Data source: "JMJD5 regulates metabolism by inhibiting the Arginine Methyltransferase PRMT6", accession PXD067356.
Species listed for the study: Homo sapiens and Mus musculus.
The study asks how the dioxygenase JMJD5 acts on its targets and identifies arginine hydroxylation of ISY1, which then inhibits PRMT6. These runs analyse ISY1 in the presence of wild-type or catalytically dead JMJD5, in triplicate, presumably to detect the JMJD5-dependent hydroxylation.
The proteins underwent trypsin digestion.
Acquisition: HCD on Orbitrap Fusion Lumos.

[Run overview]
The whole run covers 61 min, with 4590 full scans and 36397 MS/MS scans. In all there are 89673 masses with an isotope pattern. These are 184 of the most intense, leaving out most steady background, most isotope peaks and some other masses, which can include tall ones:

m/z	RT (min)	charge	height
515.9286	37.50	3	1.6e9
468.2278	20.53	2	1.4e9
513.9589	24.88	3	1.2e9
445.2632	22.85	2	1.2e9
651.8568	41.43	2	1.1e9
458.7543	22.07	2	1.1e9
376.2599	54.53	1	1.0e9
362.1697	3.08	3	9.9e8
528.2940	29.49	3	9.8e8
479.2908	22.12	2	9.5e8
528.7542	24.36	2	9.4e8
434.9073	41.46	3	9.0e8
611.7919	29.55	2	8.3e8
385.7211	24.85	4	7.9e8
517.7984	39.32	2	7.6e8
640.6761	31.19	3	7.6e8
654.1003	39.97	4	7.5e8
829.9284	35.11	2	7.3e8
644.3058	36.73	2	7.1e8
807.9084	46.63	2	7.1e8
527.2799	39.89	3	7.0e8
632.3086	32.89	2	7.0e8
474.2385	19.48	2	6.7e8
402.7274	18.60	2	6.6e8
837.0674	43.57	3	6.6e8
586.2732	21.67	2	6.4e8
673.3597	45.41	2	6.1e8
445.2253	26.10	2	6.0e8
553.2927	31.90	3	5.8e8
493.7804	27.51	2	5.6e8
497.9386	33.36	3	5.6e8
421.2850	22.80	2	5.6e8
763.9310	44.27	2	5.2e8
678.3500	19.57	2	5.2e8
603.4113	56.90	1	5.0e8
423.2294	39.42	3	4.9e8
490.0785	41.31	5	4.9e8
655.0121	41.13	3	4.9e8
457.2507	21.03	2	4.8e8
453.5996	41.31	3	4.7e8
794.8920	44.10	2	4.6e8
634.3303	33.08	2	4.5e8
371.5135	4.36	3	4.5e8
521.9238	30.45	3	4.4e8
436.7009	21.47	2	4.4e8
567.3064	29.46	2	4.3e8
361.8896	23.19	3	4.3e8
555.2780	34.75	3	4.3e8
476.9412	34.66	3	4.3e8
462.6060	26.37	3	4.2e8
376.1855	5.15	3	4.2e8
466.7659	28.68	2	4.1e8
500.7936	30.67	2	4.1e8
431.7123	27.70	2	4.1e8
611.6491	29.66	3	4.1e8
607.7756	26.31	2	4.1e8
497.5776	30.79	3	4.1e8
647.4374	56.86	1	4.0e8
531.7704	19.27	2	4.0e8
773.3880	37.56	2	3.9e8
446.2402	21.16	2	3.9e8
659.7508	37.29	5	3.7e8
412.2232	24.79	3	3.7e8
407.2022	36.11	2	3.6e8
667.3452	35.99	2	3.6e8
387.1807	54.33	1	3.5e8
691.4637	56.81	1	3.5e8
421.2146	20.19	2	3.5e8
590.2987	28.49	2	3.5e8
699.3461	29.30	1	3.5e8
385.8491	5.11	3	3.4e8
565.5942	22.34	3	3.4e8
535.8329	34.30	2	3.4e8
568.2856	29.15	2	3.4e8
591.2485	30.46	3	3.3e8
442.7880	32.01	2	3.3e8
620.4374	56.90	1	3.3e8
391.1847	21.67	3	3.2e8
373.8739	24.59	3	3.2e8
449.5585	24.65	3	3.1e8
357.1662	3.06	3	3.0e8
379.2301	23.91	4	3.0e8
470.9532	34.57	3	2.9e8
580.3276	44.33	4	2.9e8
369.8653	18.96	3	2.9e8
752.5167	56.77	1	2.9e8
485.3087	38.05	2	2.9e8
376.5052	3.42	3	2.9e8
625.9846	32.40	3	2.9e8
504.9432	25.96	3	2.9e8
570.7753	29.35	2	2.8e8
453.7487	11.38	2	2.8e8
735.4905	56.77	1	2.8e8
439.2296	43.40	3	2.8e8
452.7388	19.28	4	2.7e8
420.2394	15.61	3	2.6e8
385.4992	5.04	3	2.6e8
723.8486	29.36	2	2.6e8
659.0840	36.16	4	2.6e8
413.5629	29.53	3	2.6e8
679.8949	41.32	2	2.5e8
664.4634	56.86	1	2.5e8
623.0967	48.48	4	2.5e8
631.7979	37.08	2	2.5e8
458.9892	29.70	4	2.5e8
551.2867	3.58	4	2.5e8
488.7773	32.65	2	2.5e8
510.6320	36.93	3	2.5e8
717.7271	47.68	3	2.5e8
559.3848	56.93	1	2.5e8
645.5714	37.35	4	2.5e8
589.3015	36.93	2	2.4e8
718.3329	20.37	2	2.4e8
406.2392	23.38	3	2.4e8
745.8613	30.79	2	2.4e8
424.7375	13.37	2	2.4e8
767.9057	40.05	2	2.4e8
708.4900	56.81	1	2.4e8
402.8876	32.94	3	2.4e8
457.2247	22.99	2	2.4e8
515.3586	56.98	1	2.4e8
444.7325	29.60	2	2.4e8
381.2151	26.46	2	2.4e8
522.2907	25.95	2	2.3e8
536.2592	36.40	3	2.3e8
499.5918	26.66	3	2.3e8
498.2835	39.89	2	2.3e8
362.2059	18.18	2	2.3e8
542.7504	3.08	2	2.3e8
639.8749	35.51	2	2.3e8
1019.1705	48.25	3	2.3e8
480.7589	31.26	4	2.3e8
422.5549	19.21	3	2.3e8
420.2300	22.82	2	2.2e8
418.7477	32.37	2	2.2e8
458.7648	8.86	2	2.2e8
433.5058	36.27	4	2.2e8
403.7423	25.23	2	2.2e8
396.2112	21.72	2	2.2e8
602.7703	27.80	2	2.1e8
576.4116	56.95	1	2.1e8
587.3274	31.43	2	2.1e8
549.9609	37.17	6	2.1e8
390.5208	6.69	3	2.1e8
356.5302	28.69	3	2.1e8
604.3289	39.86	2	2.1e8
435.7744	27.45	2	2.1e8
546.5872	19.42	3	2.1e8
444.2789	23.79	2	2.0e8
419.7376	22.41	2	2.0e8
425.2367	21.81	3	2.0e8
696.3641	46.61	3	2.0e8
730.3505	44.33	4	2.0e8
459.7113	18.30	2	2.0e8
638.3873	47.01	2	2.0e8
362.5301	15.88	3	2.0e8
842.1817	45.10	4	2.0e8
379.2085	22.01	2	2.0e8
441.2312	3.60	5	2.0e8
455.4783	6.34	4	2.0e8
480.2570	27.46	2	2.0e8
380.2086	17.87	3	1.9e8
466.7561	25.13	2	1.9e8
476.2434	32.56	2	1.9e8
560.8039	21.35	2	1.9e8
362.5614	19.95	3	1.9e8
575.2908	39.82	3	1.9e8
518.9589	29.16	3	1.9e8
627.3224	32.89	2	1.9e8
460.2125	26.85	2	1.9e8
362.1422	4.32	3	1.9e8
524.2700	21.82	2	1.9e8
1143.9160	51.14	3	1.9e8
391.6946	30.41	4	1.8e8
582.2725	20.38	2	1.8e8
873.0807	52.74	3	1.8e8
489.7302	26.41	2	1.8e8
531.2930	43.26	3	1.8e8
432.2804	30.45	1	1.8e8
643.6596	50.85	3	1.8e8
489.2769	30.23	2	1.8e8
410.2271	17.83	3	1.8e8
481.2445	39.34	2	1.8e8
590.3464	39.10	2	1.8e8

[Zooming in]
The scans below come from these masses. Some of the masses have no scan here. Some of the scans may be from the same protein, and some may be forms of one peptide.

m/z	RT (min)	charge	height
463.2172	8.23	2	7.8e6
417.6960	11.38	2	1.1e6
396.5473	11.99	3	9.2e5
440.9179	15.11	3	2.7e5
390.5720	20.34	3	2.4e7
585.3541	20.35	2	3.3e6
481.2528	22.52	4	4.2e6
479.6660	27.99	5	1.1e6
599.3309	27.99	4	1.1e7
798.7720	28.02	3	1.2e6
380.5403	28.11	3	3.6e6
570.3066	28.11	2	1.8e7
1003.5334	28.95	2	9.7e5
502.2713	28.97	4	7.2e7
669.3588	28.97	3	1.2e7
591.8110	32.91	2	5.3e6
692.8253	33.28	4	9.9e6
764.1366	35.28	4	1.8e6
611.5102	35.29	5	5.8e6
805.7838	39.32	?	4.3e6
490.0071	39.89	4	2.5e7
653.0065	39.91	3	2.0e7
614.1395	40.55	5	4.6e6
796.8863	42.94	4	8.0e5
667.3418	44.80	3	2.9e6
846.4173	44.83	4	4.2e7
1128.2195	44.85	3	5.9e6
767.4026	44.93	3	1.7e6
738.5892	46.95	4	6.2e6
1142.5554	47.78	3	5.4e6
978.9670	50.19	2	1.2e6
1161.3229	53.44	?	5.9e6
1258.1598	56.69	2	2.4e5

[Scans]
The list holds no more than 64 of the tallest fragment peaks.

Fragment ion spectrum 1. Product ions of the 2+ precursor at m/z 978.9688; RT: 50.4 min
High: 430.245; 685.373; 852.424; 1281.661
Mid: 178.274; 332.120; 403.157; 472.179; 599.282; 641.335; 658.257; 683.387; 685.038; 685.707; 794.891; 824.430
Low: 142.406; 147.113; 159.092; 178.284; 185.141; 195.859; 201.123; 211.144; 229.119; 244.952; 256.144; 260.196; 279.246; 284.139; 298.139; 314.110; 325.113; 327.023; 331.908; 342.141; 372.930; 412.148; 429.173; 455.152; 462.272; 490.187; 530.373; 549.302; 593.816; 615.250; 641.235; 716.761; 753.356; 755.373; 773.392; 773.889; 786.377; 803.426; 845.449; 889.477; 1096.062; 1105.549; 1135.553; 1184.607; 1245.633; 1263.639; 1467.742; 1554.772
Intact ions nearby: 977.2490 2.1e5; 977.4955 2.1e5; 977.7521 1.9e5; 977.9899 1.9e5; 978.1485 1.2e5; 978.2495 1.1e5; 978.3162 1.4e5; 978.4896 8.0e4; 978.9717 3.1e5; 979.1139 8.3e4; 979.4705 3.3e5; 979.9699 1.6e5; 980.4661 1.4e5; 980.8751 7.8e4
Likeliest peptide: [Carbamyl]-SSNASWPPEFQPGVPWK
Match confidence: fair, 80%
Alternatives: -
Source protein: Trinucleotide repeat-containing gene 6B protein (TNRC6B, Q9UPQ9), if the peptide is right
Peak assignments: [(147.113, "y1+"), (430.245, "y3+"), (683.387, "y6+"), (1184.607, "y10+"), (1281.661, "y11+"), (641.335, "y11++"), (1467.742, "y12+"), (1554.772, "y13+"), (332.120, "b3+"), (403.157, "b4+"), (490.187, "b5+"), (314.110, "b3-H2O+"), (472.179, "b5-H2O+"), (658.257, "b6-H2O+"), (256.144, "internal WP-CO"), (284.139, "internal WP"), (599.282, "internal PPEFQ"), (159.092, "immonium W")]

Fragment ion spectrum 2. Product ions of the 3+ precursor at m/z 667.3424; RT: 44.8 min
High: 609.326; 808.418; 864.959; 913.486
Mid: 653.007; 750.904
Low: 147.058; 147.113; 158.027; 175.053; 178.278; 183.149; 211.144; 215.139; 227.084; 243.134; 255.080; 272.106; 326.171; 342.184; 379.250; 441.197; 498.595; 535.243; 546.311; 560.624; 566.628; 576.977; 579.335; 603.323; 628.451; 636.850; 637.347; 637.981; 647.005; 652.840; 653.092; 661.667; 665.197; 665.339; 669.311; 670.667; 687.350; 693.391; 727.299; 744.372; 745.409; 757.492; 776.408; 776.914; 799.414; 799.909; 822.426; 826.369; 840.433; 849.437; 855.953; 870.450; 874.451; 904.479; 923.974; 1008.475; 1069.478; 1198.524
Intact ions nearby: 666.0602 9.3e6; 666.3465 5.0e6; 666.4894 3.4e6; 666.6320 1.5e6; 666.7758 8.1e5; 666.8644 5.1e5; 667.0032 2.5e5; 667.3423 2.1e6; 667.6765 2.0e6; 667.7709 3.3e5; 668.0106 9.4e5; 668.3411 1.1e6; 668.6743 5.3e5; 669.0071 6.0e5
Likeliest peptide: [Carbamyl]-MPLDDLDREDEVRLLK
Match confidence: good, 85%
Alternatives: -
Source protein: Nuclear pore complex protein Nup107 (NUP107, P57740)
Peak assignments: [(147.113, "y1+"), (628.451, "y5+"), (757.492, "y6+"), (379.250, "y6++"), (579.335, "y9++"), (636.850, "y10++"), (693.391, "y11++"), (750.904, "y12++"), (808.418, "y13++"), (864.959, "y14++"), (576.977, "y14+++"), (913.486, "y15++"), (609.326, "y15+++"), (175.053, "b1+"), (272.106, "b2+"), (799.414, "y13-H2O++"), (799.909, "y13-NH3++"), (855.953, "y14-H2O++"), (904.479, "y15-H2O++"), (147.058, "a1+"), (661.667, "prec-NH3+++"), (183.149, "internal PL-CO"), (211.144, "internal PL"), (326.171, "internal PLD"), (441.197, "internal PLDD"), (669.311, "internal PLDDLD"), (637.347, "y10++ 13C")]

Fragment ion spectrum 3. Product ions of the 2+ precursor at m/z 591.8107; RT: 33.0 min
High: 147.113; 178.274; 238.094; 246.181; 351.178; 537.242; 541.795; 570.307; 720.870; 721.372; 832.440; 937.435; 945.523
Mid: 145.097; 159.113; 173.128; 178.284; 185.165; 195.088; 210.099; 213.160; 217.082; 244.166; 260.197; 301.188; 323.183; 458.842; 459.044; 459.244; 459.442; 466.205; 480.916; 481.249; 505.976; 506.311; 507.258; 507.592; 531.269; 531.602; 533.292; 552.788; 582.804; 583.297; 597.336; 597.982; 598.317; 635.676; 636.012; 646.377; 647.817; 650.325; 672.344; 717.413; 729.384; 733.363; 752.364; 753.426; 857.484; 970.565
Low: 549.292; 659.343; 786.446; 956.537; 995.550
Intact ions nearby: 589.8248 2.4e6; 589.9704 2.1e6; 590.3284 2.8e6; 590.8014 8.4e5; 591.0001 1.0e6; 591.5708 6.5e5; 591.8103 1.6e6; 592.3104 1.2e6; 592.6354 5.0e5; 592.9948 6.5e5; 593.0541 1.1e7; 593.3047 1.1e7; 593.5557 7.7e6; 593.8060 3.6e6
Likeliest peptide: [Carbamyl]-GHLDALTADVK
Match confidence: good, 90%
Alternatives: -
Source protein: Nuclear pore complex protein Nup107 (NUP107, P57740)
Peak assignments: [(147.113, "y1+"), (246.181, "y2+"), (533.292, "y5+"), (646.377, "y6+"), (717.413, "y7+"), (832.440, "y8+"), (945.523, "y9+"), (541.795, "y10++"), (238.094, "b2+"), (351.178, "b3+"), (466.205, "b4+"), (537.242, "b5+"), (650.325, "b6+"), (937.435, "b9+"), (733.363, "b7-H2O+"), (210.099, "a2+"), (323.183, "a3+"), (582.804, "prec-H2O++"), (583.297, "prec-NH3++")]

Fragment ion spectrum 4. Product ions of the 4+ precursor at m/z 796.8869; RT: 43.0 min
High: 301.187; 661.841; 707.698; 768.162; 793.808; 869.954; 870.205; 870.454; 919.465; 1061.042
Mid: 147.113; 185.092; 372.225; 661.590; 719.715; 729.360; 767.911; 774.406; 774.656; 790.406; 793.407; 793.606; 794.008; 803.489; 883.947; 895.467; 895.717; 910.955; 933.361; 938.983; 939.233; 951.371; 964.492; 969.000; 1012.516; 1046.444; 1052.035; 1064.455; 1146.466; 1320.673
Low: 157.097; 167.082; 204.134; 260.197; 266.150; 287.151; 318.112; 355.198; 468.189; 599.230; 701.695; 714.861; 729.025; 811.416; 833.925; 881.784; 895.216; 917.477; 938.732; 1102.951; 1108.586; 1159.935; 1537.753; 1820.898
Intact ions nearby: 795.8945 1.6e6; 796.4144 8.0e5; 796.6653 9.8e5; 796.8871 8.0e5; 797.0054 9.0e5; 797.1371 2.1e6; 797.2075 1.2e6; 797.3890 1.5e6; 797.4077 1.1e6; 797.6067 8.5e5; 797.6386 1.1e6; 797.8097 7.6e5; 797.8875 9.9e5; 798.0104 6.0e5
Likeliest peptide: QWTSMMEGLPSVATQEANMHKN[Deamidated]GAIVAPGK
Match confidence: fair, 70%
Alternatives: QWTSMMEGLPSVATQEAN[Deamidated]MHKNGAIVAPGK, speculative, 5%
Source protein: Trinucleotide repeat-containing gene 6B protein (TNRC6B, Q9UPQ9), if the peptide is right
Peak assignments under the best match: [(147.113, "y1+"), (204.134, "y2+"), (301.187, "y3+"), (372.225, "y4+"), (883.947, "y17++"), (919.465, "y18++"), (969.000, "y19++"), (1012.516, "y20++"), (1061.042, "y21++"), (707.698, "y21+++"), (951.371, "b8+"), (1064.455, "b9+"), (355.198, "y4-NH3+"), (1320.673, "y13-NH3+"), (1820.898, "y18-NH3+"), (910.955, "y18-NH3++"), (1052.035, "y21-H2O++"), (1108.586, "y22-H2O++"), (933.361, "b8-H2O+"), (1046.444, "b9-H2O+"), (287.151, "a2+"), (157.097, "internal PS-CO"), (167.082, "internal PS-H2O"), (185.092, "internal PS"), (318.112, "internal MEG")]

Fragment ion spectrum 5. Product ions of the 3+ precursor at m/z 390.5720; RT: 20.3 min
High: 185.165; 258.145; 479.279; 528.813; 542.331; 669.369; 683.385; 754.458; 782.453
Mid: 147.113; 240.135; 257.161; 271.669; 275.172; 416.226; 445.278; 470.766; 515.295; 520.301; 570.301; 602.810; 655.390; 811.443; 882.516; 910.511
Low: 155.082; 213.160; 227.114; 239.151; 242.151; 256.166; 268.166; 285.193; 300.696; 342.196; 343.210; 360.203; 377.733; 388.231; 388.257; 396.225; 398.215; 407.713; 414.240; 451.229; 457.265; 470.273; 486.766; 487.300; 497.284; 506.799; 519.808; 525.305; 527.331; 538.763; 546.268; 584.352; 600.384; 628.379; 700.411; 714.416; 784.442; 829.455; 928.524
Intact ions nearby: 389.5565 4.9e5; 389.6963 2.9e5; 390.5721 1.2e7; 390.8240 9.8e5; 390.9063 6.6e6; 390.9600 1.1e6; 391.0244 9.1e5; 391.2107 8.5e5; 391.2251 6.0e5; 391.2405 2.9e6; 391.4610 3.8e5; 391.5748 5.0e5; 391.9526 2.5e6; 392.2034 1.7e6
Likeliest peptide: IVSRATPGLQK
Match confidence: firm, 99%
Alternatives: -
Source protein: Nuclear pore complex protein Nup107 (NUP107, P57740)
Peak assignments: [(147.113, "y1+"), (275.172, "y2+"), (388.257, "y3+"), (445.278, "y4+"), (542.331, "y5+"), (271.669, "y5++"), (714.416, "y7+"), (479.279, "y9++"), (528.813, "y10++"), (213.160, "b2+"), (527.331, "b5+"), (628.379, "b6+"), (782.453, "b8+"), (257.161, "y2-H2O+"), (258.145, "y2-NH3+"), (525.305, "y5-NH3+"), (470.273, "y9-H2O++"), (470.766, "y9-NH3++"), (519.808, "y10-H2O++"), (520.301, "y10-NH3++"), (185.165, "a2+"), (600.384, "a6+"), (754.458, "a8+"), (155.082, "internal PG"), (242.151, "internal LQ"), (268.166, "internal PGL"), (343.210, "internal VSR"), (396.225, "internal PGLQ"), (416.226, "internal SRAT")]

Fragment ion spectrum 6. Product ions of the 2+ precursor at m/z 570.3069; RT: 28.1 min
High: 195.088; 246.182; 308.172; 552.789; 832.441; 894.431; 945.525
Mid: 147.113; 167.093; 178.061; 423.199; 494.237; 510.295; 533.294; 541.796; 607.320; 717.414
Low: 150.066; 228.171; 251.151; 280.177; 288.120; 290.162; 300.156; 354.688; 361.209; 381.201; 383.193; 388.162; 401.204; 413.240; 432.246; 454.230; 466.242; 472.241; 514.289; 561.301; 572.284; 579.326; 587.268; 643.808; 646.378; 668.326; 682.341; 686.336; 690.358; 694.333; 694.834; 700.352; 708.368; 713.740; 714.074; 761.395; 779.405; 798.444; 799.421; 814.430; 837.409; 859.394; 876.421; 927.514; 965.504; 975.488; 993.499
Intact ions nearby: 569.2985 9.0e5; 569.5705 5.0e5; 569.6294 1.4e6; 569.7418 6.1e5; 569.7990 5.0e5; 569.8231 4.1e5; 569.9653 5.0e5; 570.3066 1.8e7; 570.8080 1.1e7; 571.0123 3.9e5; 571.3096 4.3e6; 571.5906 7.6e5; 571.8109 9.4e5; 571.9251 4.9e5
Relative to scan 3, this peptide measures about 43.01 Da lighter. The peaks in common include that scan's y1+, y2+, y5+, y6+, y7+, y8+, y9+ and y10++. Moved by the same mass: scan 3's b2+ to 195.088, b3+ to 308.172, b4+ to 423.199, b5+ to 494.237, b6+ to 607.320.
Likeliest peptide: GHLDALTADVK
Match confidence: firm, 99%
Alternatives: -
Source protein: Nuclear pore complex protein Nup107 (NUP107, P57740)
Peak assignments: [(147.113, "y1+"), (246.182, "y2+"), (361.209, "y3+"), (432.246, "y4+"), (533.294, "y5+"), (646.378, "y6+"), (717.414, "y7+"), (832.441, "y8+"), (945.525, "y9+"), (541.796, "y10++"), (195.088, "b2+"), (308.172, "b3+"), (423.199, "b4+"), (494.237, "b5+"), (607.320, "b6+"), (708.368, "b7+"), (354.688, "b7++"), (779.405, "b8+"), (894.431, "b9+"), (993.499, "b10+"), (228.171, "y2-H2O+"), (814.430, "y8-H2O+"), (927.514, "y9-H2O+"), (290.162, "b3-H2O+"), (690.358, "b7-H2O+"), (761.395, "b8-H2O+"), (381.201, "b8-H2O++"), (876.421, "b9-H2O+"), (975.488, "b10-H2O+"), (167.093, "a2+"), (280.177, "a3+"), (466.242, "a5+"), (579.326, "a6+"), (965.504, "a10+"), (561.301, "prec-H2O++"), (251.151, "internal HL"), (288.120, "internal TAD"), (300.156, "internal LDA"), (401.204, "internal DALT"), (413.240, "internal LDAL")]

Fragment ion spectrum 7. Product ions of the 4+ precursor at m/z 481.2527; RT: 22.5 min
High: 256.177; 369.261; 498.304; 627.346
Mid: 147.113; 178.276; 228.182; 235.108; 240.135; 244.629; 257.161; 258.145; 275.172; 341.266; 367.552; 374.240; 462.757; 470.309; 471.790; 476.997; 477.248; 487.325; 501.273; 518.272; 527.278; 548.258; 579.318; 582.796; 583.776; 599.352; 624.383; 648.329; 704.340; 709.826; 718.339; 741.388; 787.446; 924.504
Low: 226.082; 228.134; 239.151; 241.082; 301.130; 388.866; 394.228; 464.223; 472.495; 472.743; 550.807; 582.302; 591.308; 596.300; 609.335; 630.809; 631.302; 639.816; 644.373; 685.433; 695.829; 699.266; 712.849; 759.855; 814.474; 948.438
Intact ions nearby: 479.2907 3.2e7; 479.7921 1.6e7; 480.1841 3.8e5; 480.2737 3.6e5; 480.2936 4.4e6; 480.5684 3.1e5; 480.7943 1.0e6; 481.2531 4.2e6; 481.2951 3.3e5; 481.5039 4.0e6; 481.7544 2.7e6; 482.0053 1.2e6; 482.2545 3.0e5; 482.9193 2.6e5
Likeliest peptide: RVLEENQEHYHIVQK
Match confidence: firm, 99%
Alternatives: -
Source protein: Nuclear pore complex protein Nup107 (NUP107, P57740)
Peak assignments: [(147.113, "y1+"), (275.172, "y2+"), (374.240, "y3+"), (487.325, "y4+"), (624.383, "y5+"), (787.446, "y6+"), (394.228, "y6++"), (924.504, "y7+"), (462.757, "y7++"), (527.278, "y8++"), (591.308, "y9++"), (648.329, "y10++"), (712.849, "y11++"), (256.177, "b2+"), (369.261, "b3+"), (498.304, "b4+"), (627.346, "b5+"), (741.388, "b6+"), (718.339, "b11++"), (257.161, "y2-H2O+"), (258.145, "y2-NH3+"), (518.272, "y8-H2O++"), (582.302, "y9-H2O++"), (582.796, "y9-NH3++"), (639.816, "y10-NH3++"), (704.340, "y11-NH3++"), (239.151, "b2-NH3+"), (609.335, "b5-H2O+"), (709.826, "b11-NH3++"), (228.182, "a2+"), (341.266, "a3+"), (470.309, "a4+"), (599.352, "a5+"), (476.997, "prec-NH3++++"), (228.134, "internal VQ"), (301.130, "internal HY"), (477.248, "prec-NH3++++ 13C")]

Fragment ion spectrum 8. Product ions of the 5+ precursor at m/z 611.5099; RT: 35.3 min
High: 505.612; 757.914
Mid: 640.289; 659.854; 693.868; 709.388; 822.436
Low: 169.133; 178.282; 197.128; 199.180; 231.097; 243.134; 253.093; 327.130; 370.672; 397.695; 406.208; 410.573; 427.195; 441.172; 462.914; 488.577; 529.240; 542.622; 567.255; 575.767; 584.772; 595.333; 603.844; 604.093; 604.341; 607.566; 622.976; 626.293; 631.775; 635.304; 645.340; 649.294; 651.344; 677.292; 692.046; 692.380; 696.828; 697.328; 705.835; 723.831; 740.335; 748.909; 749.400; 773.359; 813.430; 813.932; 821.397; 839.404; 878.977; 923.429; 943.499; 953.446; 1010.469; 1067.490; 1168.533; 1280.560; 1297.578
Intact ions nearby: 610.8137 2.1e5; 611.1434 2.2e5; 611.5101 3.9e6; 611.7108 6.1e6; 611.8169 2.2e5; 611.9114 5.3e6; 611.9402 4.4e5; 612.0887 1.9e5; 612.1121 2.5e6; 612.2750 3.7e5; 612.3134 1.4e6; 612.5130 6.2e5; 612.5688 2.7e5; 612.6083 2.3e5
Likeliest peptide: LYHDPNVNGGTELEPVEGNPYRRIWK
Match confidence: firm, 99%
Alternatives: -
Source protein: Nuclear pore complex protein Nup107 (NUP107, P57740)
Peak assignments: [(595.333, "y9++"), (659.854, "y10++"), (709.388, "y11++"), (757.914, "y12++"), (505.612, "y12+++"), (822.436, "y13++"), (878.977, "y14++"), (943.499, "y15++"), (529.240, "b4+"), (626.293, "b5+"), (740.335, "b6+"), (370.672, "b6++"), (839.404, "b7+"), (953.446, "b8+"), (1010.469, "b9+"), (1067.490, "b10+"), (1168.533, "b11+"), (584.772, "b11++"), (1297.578, "b12+"), (649.294, "b12++"), (705.835, "b13++"), (651.344, "y10-NH3++"), (748.909, "y12-H2O++"), (749.400, "y12-NH3++"), (813.430, "y13-H2O++"), (821.397, "b7-H2O+"), (575.767, "b11-H2O++"), (1280.560, "b12-NH3+"), (640.289, "b12-H2O++"), (696.828, "b13-H2O++"), (697.328, "b13-NH3++"), (169.133, "internal PV-CO"), (197.128, "internal PV"), (231.097, "internal TE"), (243.134, "internal EL"), (253.093, "internal HD"), (327.130, "internal DPN"), (813.932, "y13-H2O++ 13C")]

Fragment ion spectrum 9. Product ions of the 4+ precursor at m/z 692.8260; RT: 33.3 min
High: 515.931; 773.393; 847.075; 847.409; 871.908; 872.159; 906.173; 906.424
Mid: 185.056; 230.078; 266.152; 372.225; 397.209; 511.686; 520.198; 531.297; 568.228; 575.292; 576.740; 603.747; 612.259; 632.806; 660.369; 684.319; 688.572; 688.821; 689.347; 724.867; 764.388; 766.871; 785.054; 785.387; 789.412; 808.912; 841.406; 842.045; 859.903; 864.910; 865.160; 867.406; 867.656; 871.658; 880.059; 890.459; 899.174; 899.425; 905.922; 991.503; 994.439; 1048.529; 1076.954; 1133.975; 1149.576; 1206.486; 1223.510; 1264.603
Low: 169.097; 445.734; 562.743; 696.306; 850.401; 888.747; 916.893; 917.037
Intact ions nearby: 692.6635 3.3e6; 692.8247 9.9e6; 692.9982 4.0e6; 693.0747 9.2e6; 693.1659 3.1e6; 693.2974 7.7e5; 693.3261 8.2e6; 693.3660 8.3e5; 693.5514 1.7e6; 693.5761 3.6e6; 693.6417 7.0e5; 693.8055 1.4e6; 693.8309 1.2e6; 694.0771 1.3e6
Likeliest peptide: DNGEFSHHDLAPALDTGTTEEDRLK
Match confidence: firm, 99%
Alternatives: -
Source protein: Nuclear pore complex protein Nup107 (NUP107, P57740)
Peak assignments: [(660.369, "y5+"), (789.412, "y6+"), (890.459, "y7+"), (445.734, "y7++"), (991.503, "y8+"), (1048.529, "y9+"), (1149.576, "y10+"), (575.292, "y10++"), (1264.603, "y11+"), (632.806, "y11++"), (689.347, "y12++"), (724.867, "y13++"), (773.393, "y14++"), (515.931, "y14+++"), (808.912, "y15++"), (785.054, "y21+++"), (847.075, "y23+++"), (230.078, "b2+"), (520.198, "b9++"), (576.740, "b10++"), (1223.510, "b11+"), (612.259, "b11++"), (696.306, "b13++"), (764.388, "y14-H2O++"), (511.686, "b9-NH3++"), (568.228, "b10-NH3++"), (1206.486, "b11-NH3+"), (603.747, "b11-NH3++"), (688.572, "prec-NH3++++"), (169.097, "internal AP"), (397.209, "internal DLAP"), (688.821, "prec-NH3++++ 13C"), (785.387, "y21+++ 13C"), (847.409, "y23+++ 13C")]

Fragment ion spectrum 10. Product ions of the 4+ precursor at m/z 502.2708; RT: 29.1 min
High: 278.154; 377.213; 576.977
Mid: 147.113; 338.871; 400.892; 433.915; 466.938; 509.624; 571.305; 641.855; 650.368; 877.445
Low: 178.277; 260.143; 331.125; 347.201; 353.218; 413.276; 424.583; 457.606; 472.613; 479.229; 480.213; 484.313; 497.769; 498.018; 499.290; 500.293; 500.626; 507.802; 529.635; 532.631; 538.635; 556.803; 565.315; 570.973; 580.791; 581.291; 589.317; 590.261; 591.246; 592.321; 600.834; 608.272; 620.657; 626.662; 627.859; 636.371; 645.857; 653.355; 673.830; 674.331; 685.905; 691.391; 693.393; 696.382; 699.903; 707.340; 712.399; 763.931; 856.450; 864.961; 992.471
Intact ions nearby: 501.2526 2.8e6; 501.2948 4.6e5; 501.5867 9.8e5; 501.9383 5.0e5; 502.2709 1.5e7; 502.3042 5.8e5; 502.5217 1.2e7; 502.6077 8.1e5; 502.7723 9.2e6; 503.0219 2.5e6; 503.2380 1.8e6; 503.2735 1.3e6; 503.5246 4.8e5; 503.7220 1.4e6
Likeliest peptide: RLIGRRFDDAVVQSDMK
Match confidence: firm, 99%
Alternatives: -
Source protein: Heat shock cognate 71 kDa protein (HSPA8, P11142)
Peak assignments: [(147.113, "y1+"), (278.154, "y2+"), (480.213, "y4+"), (608.272, "y5+"), (707.340, "y6+"), (877.445, "y8+"), (992.471, "y9+"), (507.802, "b8++"), (338.871, "b8+++"), (565.315, "b9++"), (377.213, "b9+++"), (600.834, "b10++"), (400.892, "b10+++"), (650.368, "b11++"), (433.915, "b11+++"), (699.903, "b12++"), (466.938, "b12+++"), (763.931, "b13++"), (509.624, "b13+++"), (538.635, "b14+++"), (864.961, "b15++"), (576.977, "b15+++"), (620.657, "b16+++"), (260.143, "y2-H2O+"), (590.261, "y5-H2O+"), (591.246, "y5-NH3+"), (499.290, "b8-NH3++"), (556.803, "b9-NH3++"), (592.321, "b10-NH3++"), (641.855, "b11-NH3++"), (691.391, "b12-NH3++"), (856.450, "b15-NH3++"), (497.769, "prec-H2O++++"), (498.018, "prec-NH3++++"), (331.125, "internal QSD")]

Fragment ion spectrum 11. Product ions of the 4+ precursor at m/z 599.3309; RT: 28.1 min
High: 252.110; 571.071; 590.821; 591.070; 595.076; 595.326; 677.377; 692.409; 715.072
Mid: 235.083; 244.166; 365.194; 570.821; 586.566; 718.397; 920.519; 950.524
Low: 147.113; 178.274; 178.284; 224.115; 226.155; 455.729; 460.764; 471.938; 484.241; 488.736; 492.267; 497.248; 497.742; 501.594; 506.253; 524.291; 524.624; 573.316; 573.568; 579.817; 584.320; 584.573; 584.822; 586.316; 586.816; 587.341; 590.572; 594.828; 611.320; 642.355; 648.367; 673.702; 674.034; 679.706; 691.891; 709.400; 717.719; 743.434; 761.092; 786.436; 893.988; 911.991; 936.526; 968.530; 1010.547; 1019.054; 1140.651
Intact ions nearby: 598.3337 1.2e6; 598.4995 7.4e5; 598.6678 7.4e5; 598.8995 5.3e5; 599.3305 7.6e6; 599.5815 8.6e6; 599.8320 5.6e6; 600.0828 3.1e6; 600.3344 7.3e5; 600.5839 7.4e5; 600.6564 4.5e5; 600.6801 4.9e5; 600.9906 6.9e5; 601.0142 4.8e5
Likeliest peptide: NHISSRNTTPLPRPPPGLTNPK
Match confidence: firm, 99%
Alternatives: -
Source protein: Trinucleotide repeat-containing gene 6B protein (TNRC6B, Q9UPQ9)
Peak assignments: [(147.113, "y1+"), (244.166, "y2+"), (920.519, "y9+"), (460.764, "y9++"), (587.341, "y11++"), (692.409, "y13++"), (648.367, "y18+++"), (677.377, "y19+++"), (715.072, "y20+++"), (570.821, "y21++++"), (252.110, "b2+"), (365.194, "b3+"), (455.729, "b8++"), (506.253, "b9++"), (611.320, "b11++"), (492.267, "b13+++"), (524.624, "b14+++"), (911.991, "b17++"), (968.530, "b18++"), (1019.054, "b19++"), (679.706, "b19+++"), (717.719, "b20+++"), (226.155, "y2-H2O+"), (235.083, "b2-NH3+"), (497.248, "b9-H2O++"), (497.742, "b9-NH3++"), (1010.547, "b19-NH3++"), (224.115, "a2+"), (594.828, "prec-H2O++++"), (595.076, "prec-NH3++++"), (571.071, "y21++++ 13C"), (595.326, "prec-NH3++++ 13C")]

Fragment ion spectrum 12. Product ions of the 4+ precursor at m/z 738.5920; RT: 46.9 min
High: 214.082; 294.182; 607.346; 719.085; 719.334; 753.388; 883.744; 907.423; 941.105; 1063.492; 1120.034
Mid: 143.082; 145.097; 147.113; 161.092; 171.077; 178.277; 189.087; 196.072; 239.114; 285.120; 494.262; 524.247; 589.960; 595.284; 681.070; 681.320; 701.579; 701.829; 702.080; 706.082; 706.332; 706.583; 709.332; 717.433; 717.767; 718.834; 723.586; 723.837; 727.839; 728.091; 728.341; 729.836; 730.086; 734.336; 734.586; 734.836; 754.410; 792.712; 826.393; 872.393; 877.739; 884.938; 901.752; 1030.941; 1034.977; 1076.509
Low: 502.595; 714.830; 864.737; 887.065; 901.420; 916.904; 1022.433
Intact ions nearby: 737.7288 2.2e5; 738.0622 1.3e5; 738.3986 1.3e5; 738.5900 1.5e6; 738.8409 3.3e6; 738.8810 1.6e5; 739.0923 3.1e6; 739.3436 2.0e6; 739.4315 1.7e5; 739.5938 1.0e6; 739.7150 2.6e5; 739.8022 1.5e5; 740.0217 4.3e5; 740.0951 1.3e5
Likeliest peptide: [Carbamyl]-STAGDTHLGGEDFDNRMVNHFIAEFK
Match confidence: fair, 70%
Alternatives: -
Source protein: Heat shock cognate 71 kDa protein (HSPA8, P11142), if the peptide is right
Peak assignments: [(147.113, "y1+"), (294.182, "y2+"), (494.262, "y4+"), (607.346, "y5+"), (754.410, "y6+"), (753.388, "y12++"), (502.595, "y12+++"), (589.960, "y14+++"), (1034.977, "y17++"), (1063.492, "y18++"), (709.332, "y18+++"), (1120.034, "y19++"), (792.712, "y20+++"), (826.393, "y21+++"), (864.737, "y22+++"), (883.744, "y23+++"), (907.423, "y24+++"), (941.105, "y25+++"), (706.082, "y25++++"), (1030.941, "b19++"), (214.082, "b2-H2O+"), (285.120, "b3-H2O+"), (1022.433, "b19-NH3++"), (734.336, "prec-NH3++++"), (239.114, "internal TH"), (706.332, "y25++++ 13C"), (706.583, "y25++++ 13C2"), (734.586, "prec-NH3++++ 13C"), (734.836, "prec-NH3++++ 13C2")]

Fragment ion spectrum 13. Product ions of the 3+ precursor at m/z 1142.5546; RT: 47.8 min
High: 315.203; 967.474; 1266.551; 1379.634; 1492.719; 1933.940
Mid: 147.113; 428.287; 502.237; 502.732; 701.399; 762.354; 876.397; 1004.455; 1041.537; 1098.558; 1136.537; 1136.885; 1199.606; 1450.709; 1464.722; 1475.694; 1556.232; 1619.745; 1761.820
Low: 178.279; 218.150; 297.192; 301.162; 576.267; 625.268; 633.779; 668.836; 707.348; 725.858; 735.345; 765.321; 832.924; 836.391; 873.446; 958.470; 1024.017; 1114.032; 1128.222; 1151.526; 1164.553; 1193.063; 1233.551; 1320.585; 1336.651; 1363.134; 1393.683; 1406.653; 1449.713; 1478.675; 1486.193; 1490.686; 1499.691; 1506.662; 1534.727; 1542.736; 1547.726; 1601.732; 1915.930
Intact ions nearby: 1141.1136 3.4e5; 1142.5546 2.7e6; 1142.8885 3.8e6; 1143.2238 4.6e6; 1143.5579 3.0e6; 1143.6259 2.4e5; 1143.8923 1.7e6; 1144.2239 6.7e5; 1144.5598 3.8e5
Likeliest peptide: [Carbamyl]-TRGGSPYNQFDIIPGDTLGGHTGPAGDSWLPAK
Match confidence: fair, 70%
Alternatives: -
Source protein: Trinucleotide repeat-containing gene 6B protein (TNRC6B, Q9UPQ9), if the peptide is right
Peak assignments: [(147.113, "y1+"), (218.150, "y2+"), (315.203, "y3+"), (428.287, "y4+"), (701.399, "y6+"), (873.446, "y8+"), (1041.537, "y10+"), (1098.558, "y11+"), (1199.606, "y12+"), (668.836, "y13++"), (1393.683, "y14+"), (1450.709, "y15+"), (725.858, "y15++"), (832.924, "y17++"), (1933.940, "y20+"), (967.474, "y20++"), (1024.017, "y21++"), (301.162, "b2+"), (502.237, "b5+"), (762.354, "b7+"), (876.397, "b8+"), (1004.455, "b9+"), (502.732, "b9++"), (1151.526, "b10+"), (576.267, "b10++"), (1266.551, "b11+"), (633.779, "b11++"), (1379.634, "b12+"), (1492.719, "b13+"), (1761.820, "b16+"), (1114.032, "b21++"), (1164.553, "b22++"), (1193.063, "b23++"), (1363.134, "b27++"), (1406.653, "b28++"), (1499.691, "b29++"), (1556.232, "b30++"), (297.192, "y3-H2O+"), (1915.930, "y20-H2O+"), (958.470, "y20-H2O++"), (625.268, "b11-NH3++"), (1475.694, "b13-NH3+"), (1490.686, "b29-H2O++"), (1547.726, "b30-NH3++"), (1464.722, "a13+"), (1136.885, "prec-NH3+++"), (765.321, "internal PYNQFD")]

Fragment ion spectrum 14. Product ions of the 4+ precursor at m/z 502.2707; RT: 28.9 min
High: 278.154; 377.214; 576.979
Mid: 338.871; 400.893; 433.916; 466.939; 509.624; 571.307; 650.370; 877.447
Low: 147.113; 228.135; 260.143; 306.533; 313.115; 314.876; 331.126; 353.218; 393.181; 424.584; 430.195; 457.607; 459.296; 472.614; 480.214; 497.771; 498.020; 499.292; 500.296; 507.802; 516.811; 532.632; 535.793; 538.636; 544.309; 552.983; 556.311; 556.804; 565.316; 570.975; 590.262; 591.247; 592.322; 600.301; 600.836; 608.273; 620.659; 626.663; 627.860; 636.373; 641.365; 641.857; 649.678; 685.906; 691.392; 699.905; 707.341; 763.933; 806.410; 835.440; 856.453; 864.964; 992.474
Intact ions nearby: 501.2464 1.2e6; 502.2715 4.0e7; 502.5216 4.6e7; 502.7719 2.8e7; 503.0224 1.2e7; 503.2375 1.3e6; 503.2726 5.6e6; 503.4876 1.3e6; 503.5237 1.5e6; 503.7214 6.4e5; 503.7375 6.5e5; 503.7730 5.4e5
The same precursor as scan 10 and at about the same time. Shared peaks include that scan's b16+++, y1+, y2+, y4+, y5+, y6+, y8+ and y9+.
Likeliest peptide: RLIGRRFDDAVVQSDMK
Match confidence: firm, 99%
Alternatives: -
Source protein: Heat shock cognate 71 kDa protein (HSPA8, P11142)
Peak assignments: [(147.113, "y1+"), (278.154, "y2+"), (393.181, "y3+"), (480.214, "y4+"), (608.273, "y5+"), (707.341, "y6+"), (806.410, "y7+"), (877.447, "y8+"), (992.474, "y9+"), (507.802, "b8++"), (338.871, "b8+++"), (565.316, "b9++"), (377.214, "b9+++"), (600.836, "b10++"), (400.893, "b10+++"), (650.370, "b11++"), (433.916, "b11+++"), (699.905, "b12++"), (466.939, "b12+++"), (763.933, "b13++"), (509.624, "b13+++"), (538.636, "b14+++"), (864.964, "b15++"), (576.979, "b15+++"), (620.659, "b16+++"), (260.143, "y2-H2O+"), (590.262, "y5-H2O+"), (591.247, "y5-NH3+"), (499.292, "b8-NH3++"), (556.311, "b9-H2O++"), (556.804, "b9-NH3++"), (592.322, "b10-NH3++"), (641.365, "b11-H2O++"), (641.857, "b11-NH3++"), (691.392, "b12-NH3++"), (856.453, "b15-NH3++"), (497.771, "prec-H2O++++"), (498.020, "prec-NH3++++"), (228.135, "internal VQ"), (313.115, "internal QSD-H2O"), (331.126, "internal QSD"), (430.195, "internal VQSD")]

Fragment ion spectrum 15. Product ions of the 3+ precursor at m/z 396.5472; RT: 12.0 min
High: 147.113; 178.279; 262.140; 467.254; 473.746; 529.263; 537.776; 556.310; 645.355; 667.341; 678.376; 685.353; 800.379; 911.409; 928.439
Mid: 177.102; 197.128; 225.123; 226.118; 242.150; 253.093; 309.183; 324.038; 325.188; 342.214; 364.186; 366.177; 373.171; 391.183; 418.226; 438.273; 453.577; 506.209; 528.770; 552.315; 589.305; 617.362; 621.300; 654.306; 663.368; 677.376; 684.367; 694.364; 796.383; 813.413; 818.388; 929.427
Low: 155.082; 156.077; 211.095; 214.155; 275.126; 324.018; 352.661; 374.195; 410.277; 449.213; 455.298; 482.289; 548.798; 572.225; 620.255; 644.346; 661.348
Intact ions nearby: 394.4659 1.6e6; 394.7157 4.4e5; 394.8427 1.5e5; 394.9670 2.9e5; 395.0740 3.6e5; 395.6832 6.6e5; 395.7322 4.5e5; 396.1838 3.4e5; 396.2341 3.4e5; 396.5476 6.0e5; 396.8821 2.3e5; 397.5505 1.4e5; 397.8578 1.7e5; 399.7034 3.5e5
Likeliest peptide: LQGK[Dimethyl]INDEDK
Match confidence: good, 90%
Alternatives: -
Source protein: Heat shock cognate 71 kDa protein (HSPA8, P11142)
Peak assignments: [(147.113, "y1+"), (262.140, "y2+"), (391.183, "y3+"), (506.209, "y4+"), (620.255, "y5+"), (473.746, "y8++"), (537.776, "y9++"), (242.150, "b2+"), (455.298, "b4+"), (373.171, "y3-H2O+"), (528.770, "y9-H2O++"), (529.263, "y9-NH3++"), (225.123, "b2-NH3+"), (438.273, "b4-NH3+"), (214.155, "a2+"), (342.214, "internal QGK[Dimethyl]")]

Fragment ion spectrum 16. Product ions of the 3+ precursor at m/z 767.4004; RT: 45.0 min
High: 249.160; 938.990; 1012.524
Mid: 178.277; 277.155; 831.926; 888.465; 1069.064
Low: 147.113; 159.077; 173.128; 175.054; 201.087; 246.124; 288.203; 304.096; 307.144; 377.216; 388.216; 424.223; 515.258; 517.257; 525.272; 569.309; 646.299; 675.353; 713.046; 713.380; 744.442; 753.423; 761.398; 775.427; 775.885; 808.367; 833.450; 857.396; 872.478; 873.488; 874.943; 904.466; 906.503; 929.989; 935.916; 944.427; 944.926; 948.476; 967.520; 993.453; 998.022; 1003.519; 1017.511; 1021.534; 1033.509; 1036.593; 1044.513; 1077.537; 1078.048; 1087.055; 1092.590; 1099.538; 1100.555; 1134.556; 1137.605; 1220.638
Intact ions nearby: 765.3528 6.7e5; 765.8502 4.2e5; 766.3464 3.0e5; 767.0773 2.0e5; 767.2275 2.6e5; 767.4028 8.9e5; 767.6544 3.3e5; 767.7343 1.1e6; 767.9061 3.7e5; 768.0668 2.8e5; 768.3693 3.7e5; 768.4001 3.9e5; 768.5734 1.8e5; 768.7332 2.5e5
Likeliest peptide: YLFTLIRAGMTEEAQRLC[Carbamidomethyl]K
Match confidence: firm, 99%
Alternatives: -
Source protein: Nuclear pore complex protein Nup107 (NUP107, P57740)
Peak assignments: [(147.113, "y1+"), (307.144, "y2+"), (775.427, "y6+"), (388.216, "y6++"), (904.466, "y7+"), (1033.509, "y8+"), (517.257, "y8++"), (1134.556, "y9+"), (831.926, "y14++"), (888.465, "y15++"), (938.990, "y16++"), (1012.524, "y17++"), (675.353, "y17+++"), (1069.064, "y18++"), (713.046, "y18+++"), (277.155, "b2+"), (424.223, "b3+"), (525.272, "b4+"), (1077.537, "b18++"), (929.989, "y16-H2O++"), (1003.519, "y17-H2O++"), (249.160, "a2+"), (761.398, "prec-H2O+++"), (201.087, "internal EA"), (713.380, "y18+++ 13C"), (1078.048, "b18++ 13C")]

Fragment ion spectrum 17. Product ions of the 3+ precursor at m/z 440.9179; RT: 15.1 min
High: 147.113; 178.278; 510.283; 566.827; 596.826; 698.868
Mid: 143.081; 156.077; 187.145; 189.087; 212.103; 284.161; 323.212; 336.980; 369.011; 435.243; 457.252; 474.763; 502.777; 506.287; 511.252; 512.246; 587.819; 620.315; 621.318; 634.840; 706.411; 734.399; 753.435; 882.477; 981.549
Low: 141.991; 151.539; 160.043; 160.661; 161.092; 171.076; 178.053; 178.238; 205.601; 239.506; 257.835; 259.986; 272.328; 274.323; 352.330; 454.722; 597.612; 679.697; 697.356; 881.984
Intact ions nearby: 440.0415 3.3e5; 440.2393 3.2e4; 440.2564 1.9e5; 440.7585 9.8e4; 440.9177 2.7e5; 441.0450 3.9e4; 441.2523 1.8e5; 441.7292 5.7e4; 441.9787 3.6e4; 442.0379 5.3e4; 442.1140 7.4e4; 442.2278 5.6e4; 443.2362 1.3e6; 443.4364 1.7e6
Likeliest peptide: KPNVEEIRHAK
Match confidence: good, 90%
Alternatives: -
Source protein: Isoform 2 of Rho GTPase-activating protein 39 (ARHGAP39, Q9C0H5-2) (or a close relative)
Peak assignments: [(147.113, "y1+"), (753.435, "y6+"), (882.477, "y7+"), (981.549, "y8+"), (596.826, "y10++"), (697.356, "b6+"), (587.819, "b10++"), (474.763, "b8-H2O++"), (435.243, "prec-NH3+++")]

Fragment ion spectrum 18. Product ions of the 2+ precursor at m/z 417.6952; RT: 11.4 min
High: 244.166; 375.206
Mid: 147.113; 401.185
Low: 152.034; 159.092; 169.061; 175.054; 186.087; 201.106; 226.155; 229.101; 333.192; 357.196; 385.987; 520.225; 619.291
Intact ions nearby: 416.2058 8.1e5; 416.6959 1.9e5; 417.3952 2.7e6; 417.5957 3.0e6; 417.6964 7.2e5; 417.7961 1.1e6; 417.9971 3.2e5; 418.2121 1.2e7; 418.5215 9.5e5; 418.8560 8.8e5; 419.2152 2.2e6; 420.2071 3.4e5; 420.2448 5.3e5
Likeliest peptide: no reliable match

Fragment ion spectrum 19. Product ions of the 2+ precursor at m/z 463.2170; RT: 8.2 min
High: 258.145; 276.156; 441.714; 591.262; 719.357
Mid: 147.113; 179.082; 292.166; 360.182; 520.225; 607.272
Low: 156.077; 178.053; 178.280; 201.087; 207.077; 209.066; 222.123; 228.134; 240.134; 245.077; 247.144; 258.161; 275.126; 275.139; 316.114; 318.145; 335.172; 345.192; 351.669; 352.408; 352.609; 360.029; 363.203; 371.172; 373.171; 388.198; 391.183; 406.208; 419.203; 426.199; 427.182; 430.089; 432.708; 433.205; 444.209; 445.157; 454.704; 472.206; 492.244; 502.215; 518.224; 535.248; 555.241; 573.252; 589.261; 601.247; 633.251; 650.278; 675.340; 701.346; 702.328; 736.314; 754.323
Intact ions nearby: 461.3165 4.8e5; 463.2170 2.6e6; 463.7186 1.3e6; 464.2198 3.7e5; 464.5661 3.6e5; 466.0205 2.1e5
Likeliest peptide: [Carbamyl]-YKAEDEK
Match confidence: good, 85%
Alternatives: -
Source protein: Heat shock cognate 71 kDa protein (HSPA8, P11142)
Peak assignments: [(147.113, "y1+"), (276.156, "y2+"), (391.183, "y3+"), (520.225, "y4+"), (591.262, "y5+"), (719.357, "y6+"), (360.182, "y6++"), (207.077, "b1+"), (335.172, "b2+"), (406.208, "b3+"), (535.248, "b4+"), (650.278, "b5+"), (258.145, "y2-H2O+"), (373.171, "y3-H2O+"), (502.215, "y4-H2O+"), (573.252, "y5-H2O+"), (701.346, "y6-H2O+"), (702.328, "y6-NH3+"), (351.669, "y6-NH3++"), (318.145, "b2-NH3+"), (388.198, "b3-H2O+"), (518.224, "b4-NH3+"), (633.251, "b5-NH3+"), (179.082, "a1+"), (454.704, "prec-NH3++"), (201.087, "internal AE"), (245.077, "internal ED"), (316.114, "internal AED"), (444.209, "internal KAED"), (445.157, "internal AEDE")]

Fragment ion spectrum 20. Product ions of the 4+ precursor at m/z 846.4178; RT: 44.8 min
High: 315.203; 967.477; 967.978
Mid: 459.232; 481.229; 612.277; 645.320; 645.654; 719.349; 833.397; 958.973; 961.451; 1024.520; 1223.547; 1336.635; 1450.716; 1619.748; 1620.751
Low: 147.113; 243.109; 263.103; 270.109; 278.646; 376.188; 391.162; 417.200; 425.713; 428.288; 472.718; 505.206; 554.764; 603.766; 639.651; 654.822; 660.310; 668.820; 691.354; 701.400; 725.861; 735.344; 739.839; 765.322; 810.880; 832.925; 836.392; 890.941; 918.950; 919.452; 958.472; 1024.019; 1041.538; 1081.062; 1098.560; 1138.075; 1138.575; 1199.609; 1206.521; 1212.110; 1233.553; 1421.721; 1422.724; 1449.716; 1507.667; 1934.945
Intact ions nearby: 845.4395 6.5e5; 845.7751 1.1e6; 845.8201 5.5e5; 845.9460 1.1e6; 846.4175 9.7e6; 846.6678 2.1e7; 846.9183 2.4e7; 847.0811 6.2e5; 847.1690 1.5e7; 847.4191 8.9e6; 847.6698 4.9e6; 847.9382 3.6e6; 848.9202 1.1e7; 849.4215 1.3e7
Likeliest peptide: TRGGSPYNQFDIIPGDTLGGHTGPAGDSWLPAK
Match confidence: firm, 99%
Alternatives: -
Source protein: Trinucleotide repeat-containing gene 6B protein (TNRC6B, Q9UPQ9)
Peak assignments: [(147.113, "y1+"), (315.203, "y3+"), (428.288, "y4+"), (701.400, "y6+"), (1041.538, "y10+"), (1098.560, "y11+"), (1199.609, "y12+"), (1450.716, "y15+"), (725.861, "y15++"), (832.925, "y17++"), (918.950, "y19++"), (967.477, "y20++"), (645.320, "y20+++"), (1024.019, "y21++"), (1138.075, "y23++"), (459.232, "b5+"), (278.646, "b6++"), (719.349, "b7+"), (833.397, "b8+"), (417.200, "b8++"), (961.451, "b9+"), (481.229, "b9++"), (554.764, "b10++"), (1223.547, "b11+"), (612.277, "b11++"), (1336.635, "b12+"), (668.820, "b12++"), (1449.716, "b13+"), (1024.520, "y10-NH3+"), (472.718, "b9-NH3++"), (1206.521, "b11-NH3+"), (603.766, "b11-NH3++"), (660.310, "b12-NH3++"), (958.472, "b18-NH3++"), (691.354, "a7+"), (1421.721, "a13+"), (243.109, "internal NQ"), (263.103, "internal FD"), (270.109, "internal PGD"), (376.188, "internal FDI"), (391.162, "internal QFD"), (505.206, "internal NQFD"), (765.322, "internal PYNQFD"), (645.654, "y20+++ 13C"), (919.452, "y19++ 13C"), (958.973, "b18-NH3++ 13C"), (967.978, "y20++ 13C"), (1138.575, "y23++ 13C"), (1422.724, "a13+ 13C")]

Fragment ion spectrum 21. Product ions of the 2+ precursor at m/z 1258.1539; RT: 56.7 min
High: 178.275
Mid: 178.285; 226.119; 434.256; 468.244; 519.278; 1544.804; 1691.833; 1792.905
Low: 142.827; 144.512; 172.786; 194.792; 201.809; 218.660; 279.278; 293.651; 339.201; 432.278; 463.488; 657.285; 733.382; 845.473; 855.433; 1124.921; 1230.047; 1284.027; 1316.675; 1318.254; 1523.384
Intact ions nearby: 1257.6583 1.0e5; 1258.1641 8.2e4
Likeliest peptide: GVPQIEVTFDIDAN[Deamidated]GILNVSAVDK
Match confidence: fair, 75%
Alternatives: GVPQIEVTFDIDANGILN[Deamidated]VSAVDK, speculative, 10%
Source protein: Heat shock cognate 71 kDa protein (HSPA8, P11142)
Peak assignments under the best match: [(519.278, "y5+"), (845.473, "y8+"), (1316.675, "y13+"), (1544.804, "y15+"), (1691.833, "y16+"), (1792.905, "y17+")]

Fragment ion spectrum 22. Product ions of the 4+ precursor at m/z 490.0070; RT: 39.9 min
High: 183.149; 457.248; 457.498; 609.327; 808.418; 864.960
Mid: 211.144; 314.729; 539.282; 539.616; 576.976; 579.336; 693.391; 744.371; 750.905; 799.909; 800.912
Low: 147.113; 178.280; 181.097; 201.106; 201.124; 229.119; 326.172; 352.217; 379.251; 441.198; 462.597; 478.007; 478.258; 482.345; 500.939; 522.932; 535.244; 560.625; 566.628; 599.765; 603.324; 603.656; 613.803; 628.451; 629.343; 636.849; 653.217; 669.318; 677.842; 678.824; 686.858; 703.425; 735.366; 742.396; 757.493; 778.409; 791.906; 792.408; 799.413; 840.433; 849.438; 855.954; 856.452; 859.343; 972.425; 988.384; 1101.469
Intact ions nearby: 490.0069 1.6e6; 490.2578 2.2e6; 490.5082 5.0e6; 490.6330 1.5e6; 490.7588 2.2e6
Against scan 2, this peptide measures about 43.01 Da lighter. Shared peaks include scan 2's y9++, y10++, y11++, y12++, y13++, y14++, y14+++ and y15+++.
Likeliest peptide: MPLDDLDREDEVRLLK
Match confidence: firm, 99%
Alternatives: -
Source protein: Nuclear pore complex protein Nup107 (NUP107, P57740)
Peak assignments: [(147.113, "y1+"), (628.451, "y5+"), (314.729, "y5++"), (757.493, "y6+"), (379.251, "y6++"), (579.336, "y9++"), (636.849, "y10++"), (693.391, "y11++"), (462.597, "y11+++"), (750.905, "y12++"), (500.939, "y12+++"), (808.418, "y13++"), (539.282, "y13+++"), (864.960, "y14++"), (576.976, "y14+++"), (609.327, "y15+++"), (457.248, "y15++++"), (742.396, "y12-NH3++"), (799.413, "y13-H2O++"), (799.909, "y13-NH3++"), (855.954, "y14-H2O++"), (856.452, "y14-NH3++"), (201.106, "a2+"), (183.149, "internal PL-CO"), (201.124, "internal LD-CO"), (211.144, "internal PL"), (229.119, "internal LD"), (326.172, "internal PLD"), (441.198, "internal PLDD"), (482.345, "internal VRLL"), (457.498, "y15++++ 13C"), (539.616, "y13+++ 13C")]

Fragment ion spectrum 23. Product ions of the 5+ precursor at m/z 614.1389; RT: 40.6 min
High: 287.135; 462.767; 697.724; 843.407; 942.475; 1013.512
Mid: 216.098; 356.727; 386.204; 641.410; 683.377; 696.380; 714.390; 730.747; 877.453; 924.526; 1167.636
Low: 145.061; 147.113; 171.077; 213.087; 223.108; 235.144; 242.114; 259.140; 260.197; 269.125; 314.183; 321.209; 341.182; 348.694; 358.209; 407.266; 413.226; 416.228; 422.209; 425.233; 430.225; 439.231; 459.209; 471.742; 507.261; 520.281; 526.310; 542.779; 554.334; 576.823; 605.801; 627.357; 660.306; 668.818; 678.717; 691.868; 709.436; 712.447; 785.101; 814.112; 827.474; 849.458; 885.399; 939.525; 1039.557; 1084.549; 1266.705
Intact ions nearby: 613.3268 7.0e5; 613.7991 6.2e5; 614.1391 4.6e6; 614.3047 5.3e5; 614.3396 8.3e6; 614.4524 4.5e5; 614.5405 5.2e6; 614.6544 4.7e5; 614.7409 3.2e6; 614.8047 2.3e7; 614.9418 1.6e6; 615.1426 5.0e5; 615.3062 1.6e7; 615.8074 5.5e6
Likeliest peptide: QRQLTSYVGSVRPLVTELDPDAPIRQK
Match confidence: firm, 99%
Alternatives: -
Source protein: Nuclear pore complex protein Nup107 (NUP107, P57740)
Peak assignments: [(147.113, "y1+"), (641.410, "y5+"), (321.209, "y5++"), (712.447, "y6+"), (356.727, "y6++"), (827.474, "y7+"), (924.526, "y8+"), (462.767, "y8++"), (1039.557, "y9+"), (520.281, "y9++"), (576.823, "y10++"), (691.868, "y12++"), (678.717, "y18+++"), (697.724, "y19+++"), (730.747, "y20+++"), (785.101, "y21+++"), (814.112, "y22+++"), (413.226, "b3+"), (526.310, "b4+"), (627.357, "b5+"), (314.183, "b5++"), (714.390, "b6+"), (877.453, "b7+"), (439.231, "b7++"), (696.380, "b6-H2O+"), (348.694, "b6-H2O++"), (430.225, "b7-H2O++"), (849.458, "a7+"), (459.209, "internal TELD")]
Probable co-eluting peptide: SGAAVC[Carbamidomethyl]EFFLK/2 at m/z 614.81, with b2+ 145.061, b3+ 216.098, y2+ 260.197, b4+ 287.135, b5+ 386.204, y3+ 407.266, y4+ 554.334, y5+ 683.377, y6+ 843.407, y7+ 942.475, y8+ 1013.512, y9+ 1084.549

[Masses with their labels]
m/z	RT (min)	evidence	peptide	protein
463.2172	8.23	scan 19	[Carbamyl]-YKAEDEK	HSPA8
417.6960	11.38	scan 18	unknown	-
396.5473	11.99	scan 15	LQGK[Dimethyl]INDEDK	HSPA8
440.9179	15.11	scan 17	KPNVEEIRHAK	ARHGAP39 (or a close relative)
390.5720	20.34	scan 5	IVSRATPGLQK	NUP107
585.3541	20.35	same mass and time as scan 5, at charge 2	IVSRATPGLQK	NUP107
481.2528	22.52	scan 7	RVLEENQEHYHIVQK	NUP107
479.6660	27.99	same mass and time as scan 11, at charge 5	NHISSRNTTPLPRPPPGLTNPK	TNRC6B
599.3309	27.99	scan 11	NHISSRNTTPLPRPPPGLTNPK	TNRC6B
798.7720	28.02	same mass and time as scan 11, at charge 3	NHISSRNTTPLPRPPPGLTNPK	TNRC6B
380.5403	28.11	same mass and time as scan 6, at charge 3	GHLDALTADVK	NUP107
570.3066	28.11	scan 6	GHLDALTADVK	NUP107
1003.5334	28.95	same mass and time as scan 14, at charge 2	RLIGRRFDDAVVQSDMK	HSPA8
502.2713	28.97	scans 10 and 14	RLIGRRFDDAVVQSDMK	HSPA8
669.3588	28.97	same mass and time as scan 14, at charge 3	RLIGRRFDDAVVQSDMK	HSPA8
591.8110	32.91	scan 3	[Carbamyl]-GHLDALTADVK	NUP107
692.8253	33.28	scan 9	DNGEFSHHDLAPALDTGTTEEDRLK	NUP107
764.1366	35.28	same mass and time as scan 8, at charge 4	LYHDPNVNGGTELEPVEGNPYRRIWK	NUP107
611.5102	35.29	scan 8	LYHDPNVNGGTELEPVEGNPYRRIWK	NUP107
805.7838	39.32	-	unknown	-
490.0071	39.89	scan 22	MPLDDLDREDEVRLLK	NUP107
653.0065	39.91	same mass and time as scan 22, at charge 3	MPLDDLDREDEVRLLK	NUP107
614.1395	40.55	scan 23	QRQLTSYVGSVRPLVTELDPDAPIRQK	NUP107
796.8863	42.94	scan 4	QWTSMMEGLPSVATQEANMHKN[Deamidated]GAIVAPGK (uncertain)	TNRC6B, if the peptide is right
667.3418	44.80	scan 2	[Carbamyl]-MPLDDLDREDEVRLLK	NUP107
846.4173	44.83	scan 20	TRGGSPYNQFDIIPGDTLGGHTGPAGDSWLPAK	TNRC6B
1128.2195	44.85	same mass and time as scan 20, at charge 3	TRGGSPYNQFDIIPGDTLGGHTGPAGDSWLPAK	TNRC6B
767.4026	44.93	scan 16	YLFTLIRAGMTEEAQRLC[Carbamidomethyl]K	NUP107
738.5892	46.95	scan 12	[Carbamyl]-STAGDTHLGGEDFDNRMVNHFIAEFK (uncertain)	HSPA8, if the peptide is right
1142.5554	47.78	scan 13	[Carbamyl]-TRGGSPYNQFDIIPGDTLGGHTGPAGDSWLPAK (uncertain)	TNRC6B, if the peptide is right
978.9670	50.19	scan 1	[Carbamyl]-SSNASWPPEFQPGVPWK (uncertain)	TNRC6B, if the peptide is right
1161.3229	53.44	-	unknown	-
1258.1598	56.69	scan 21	GVPQIEVTFDIDAN[Deamidated]GILNVSAVDK (site uncertain)	HSPA8

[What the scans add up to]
- Scans 2, 3, 5, 6, 7, 8, 9, 16, 22 and 23: 8 peptides of Nuclear pore complex protein Nup107 (NUP107, P57740). These scans cover residues 191-201, 306-367, 383-408, 503-517, 647-671 and 804-814 of its 925 residues.
- Scans 10, 14, 15, 19 and 21: 4 peptides of Heat shock cognate 71 kDa protein (HSPA8, P11142). These scans cover residues 72-88, 470-493, 525-531 and 558-567 of its 646 residues. Scan 12 may belong here too.
- Scans 11 and 20: 2 peptides of Trinucleotide repeat-containing gene 6B protein (TNRC6B, Q9UPQ9). These scans cover residues 1428-1460 and 1588-1609 of its 1833 residues. Scans 1, 4 and 13 may belong here too.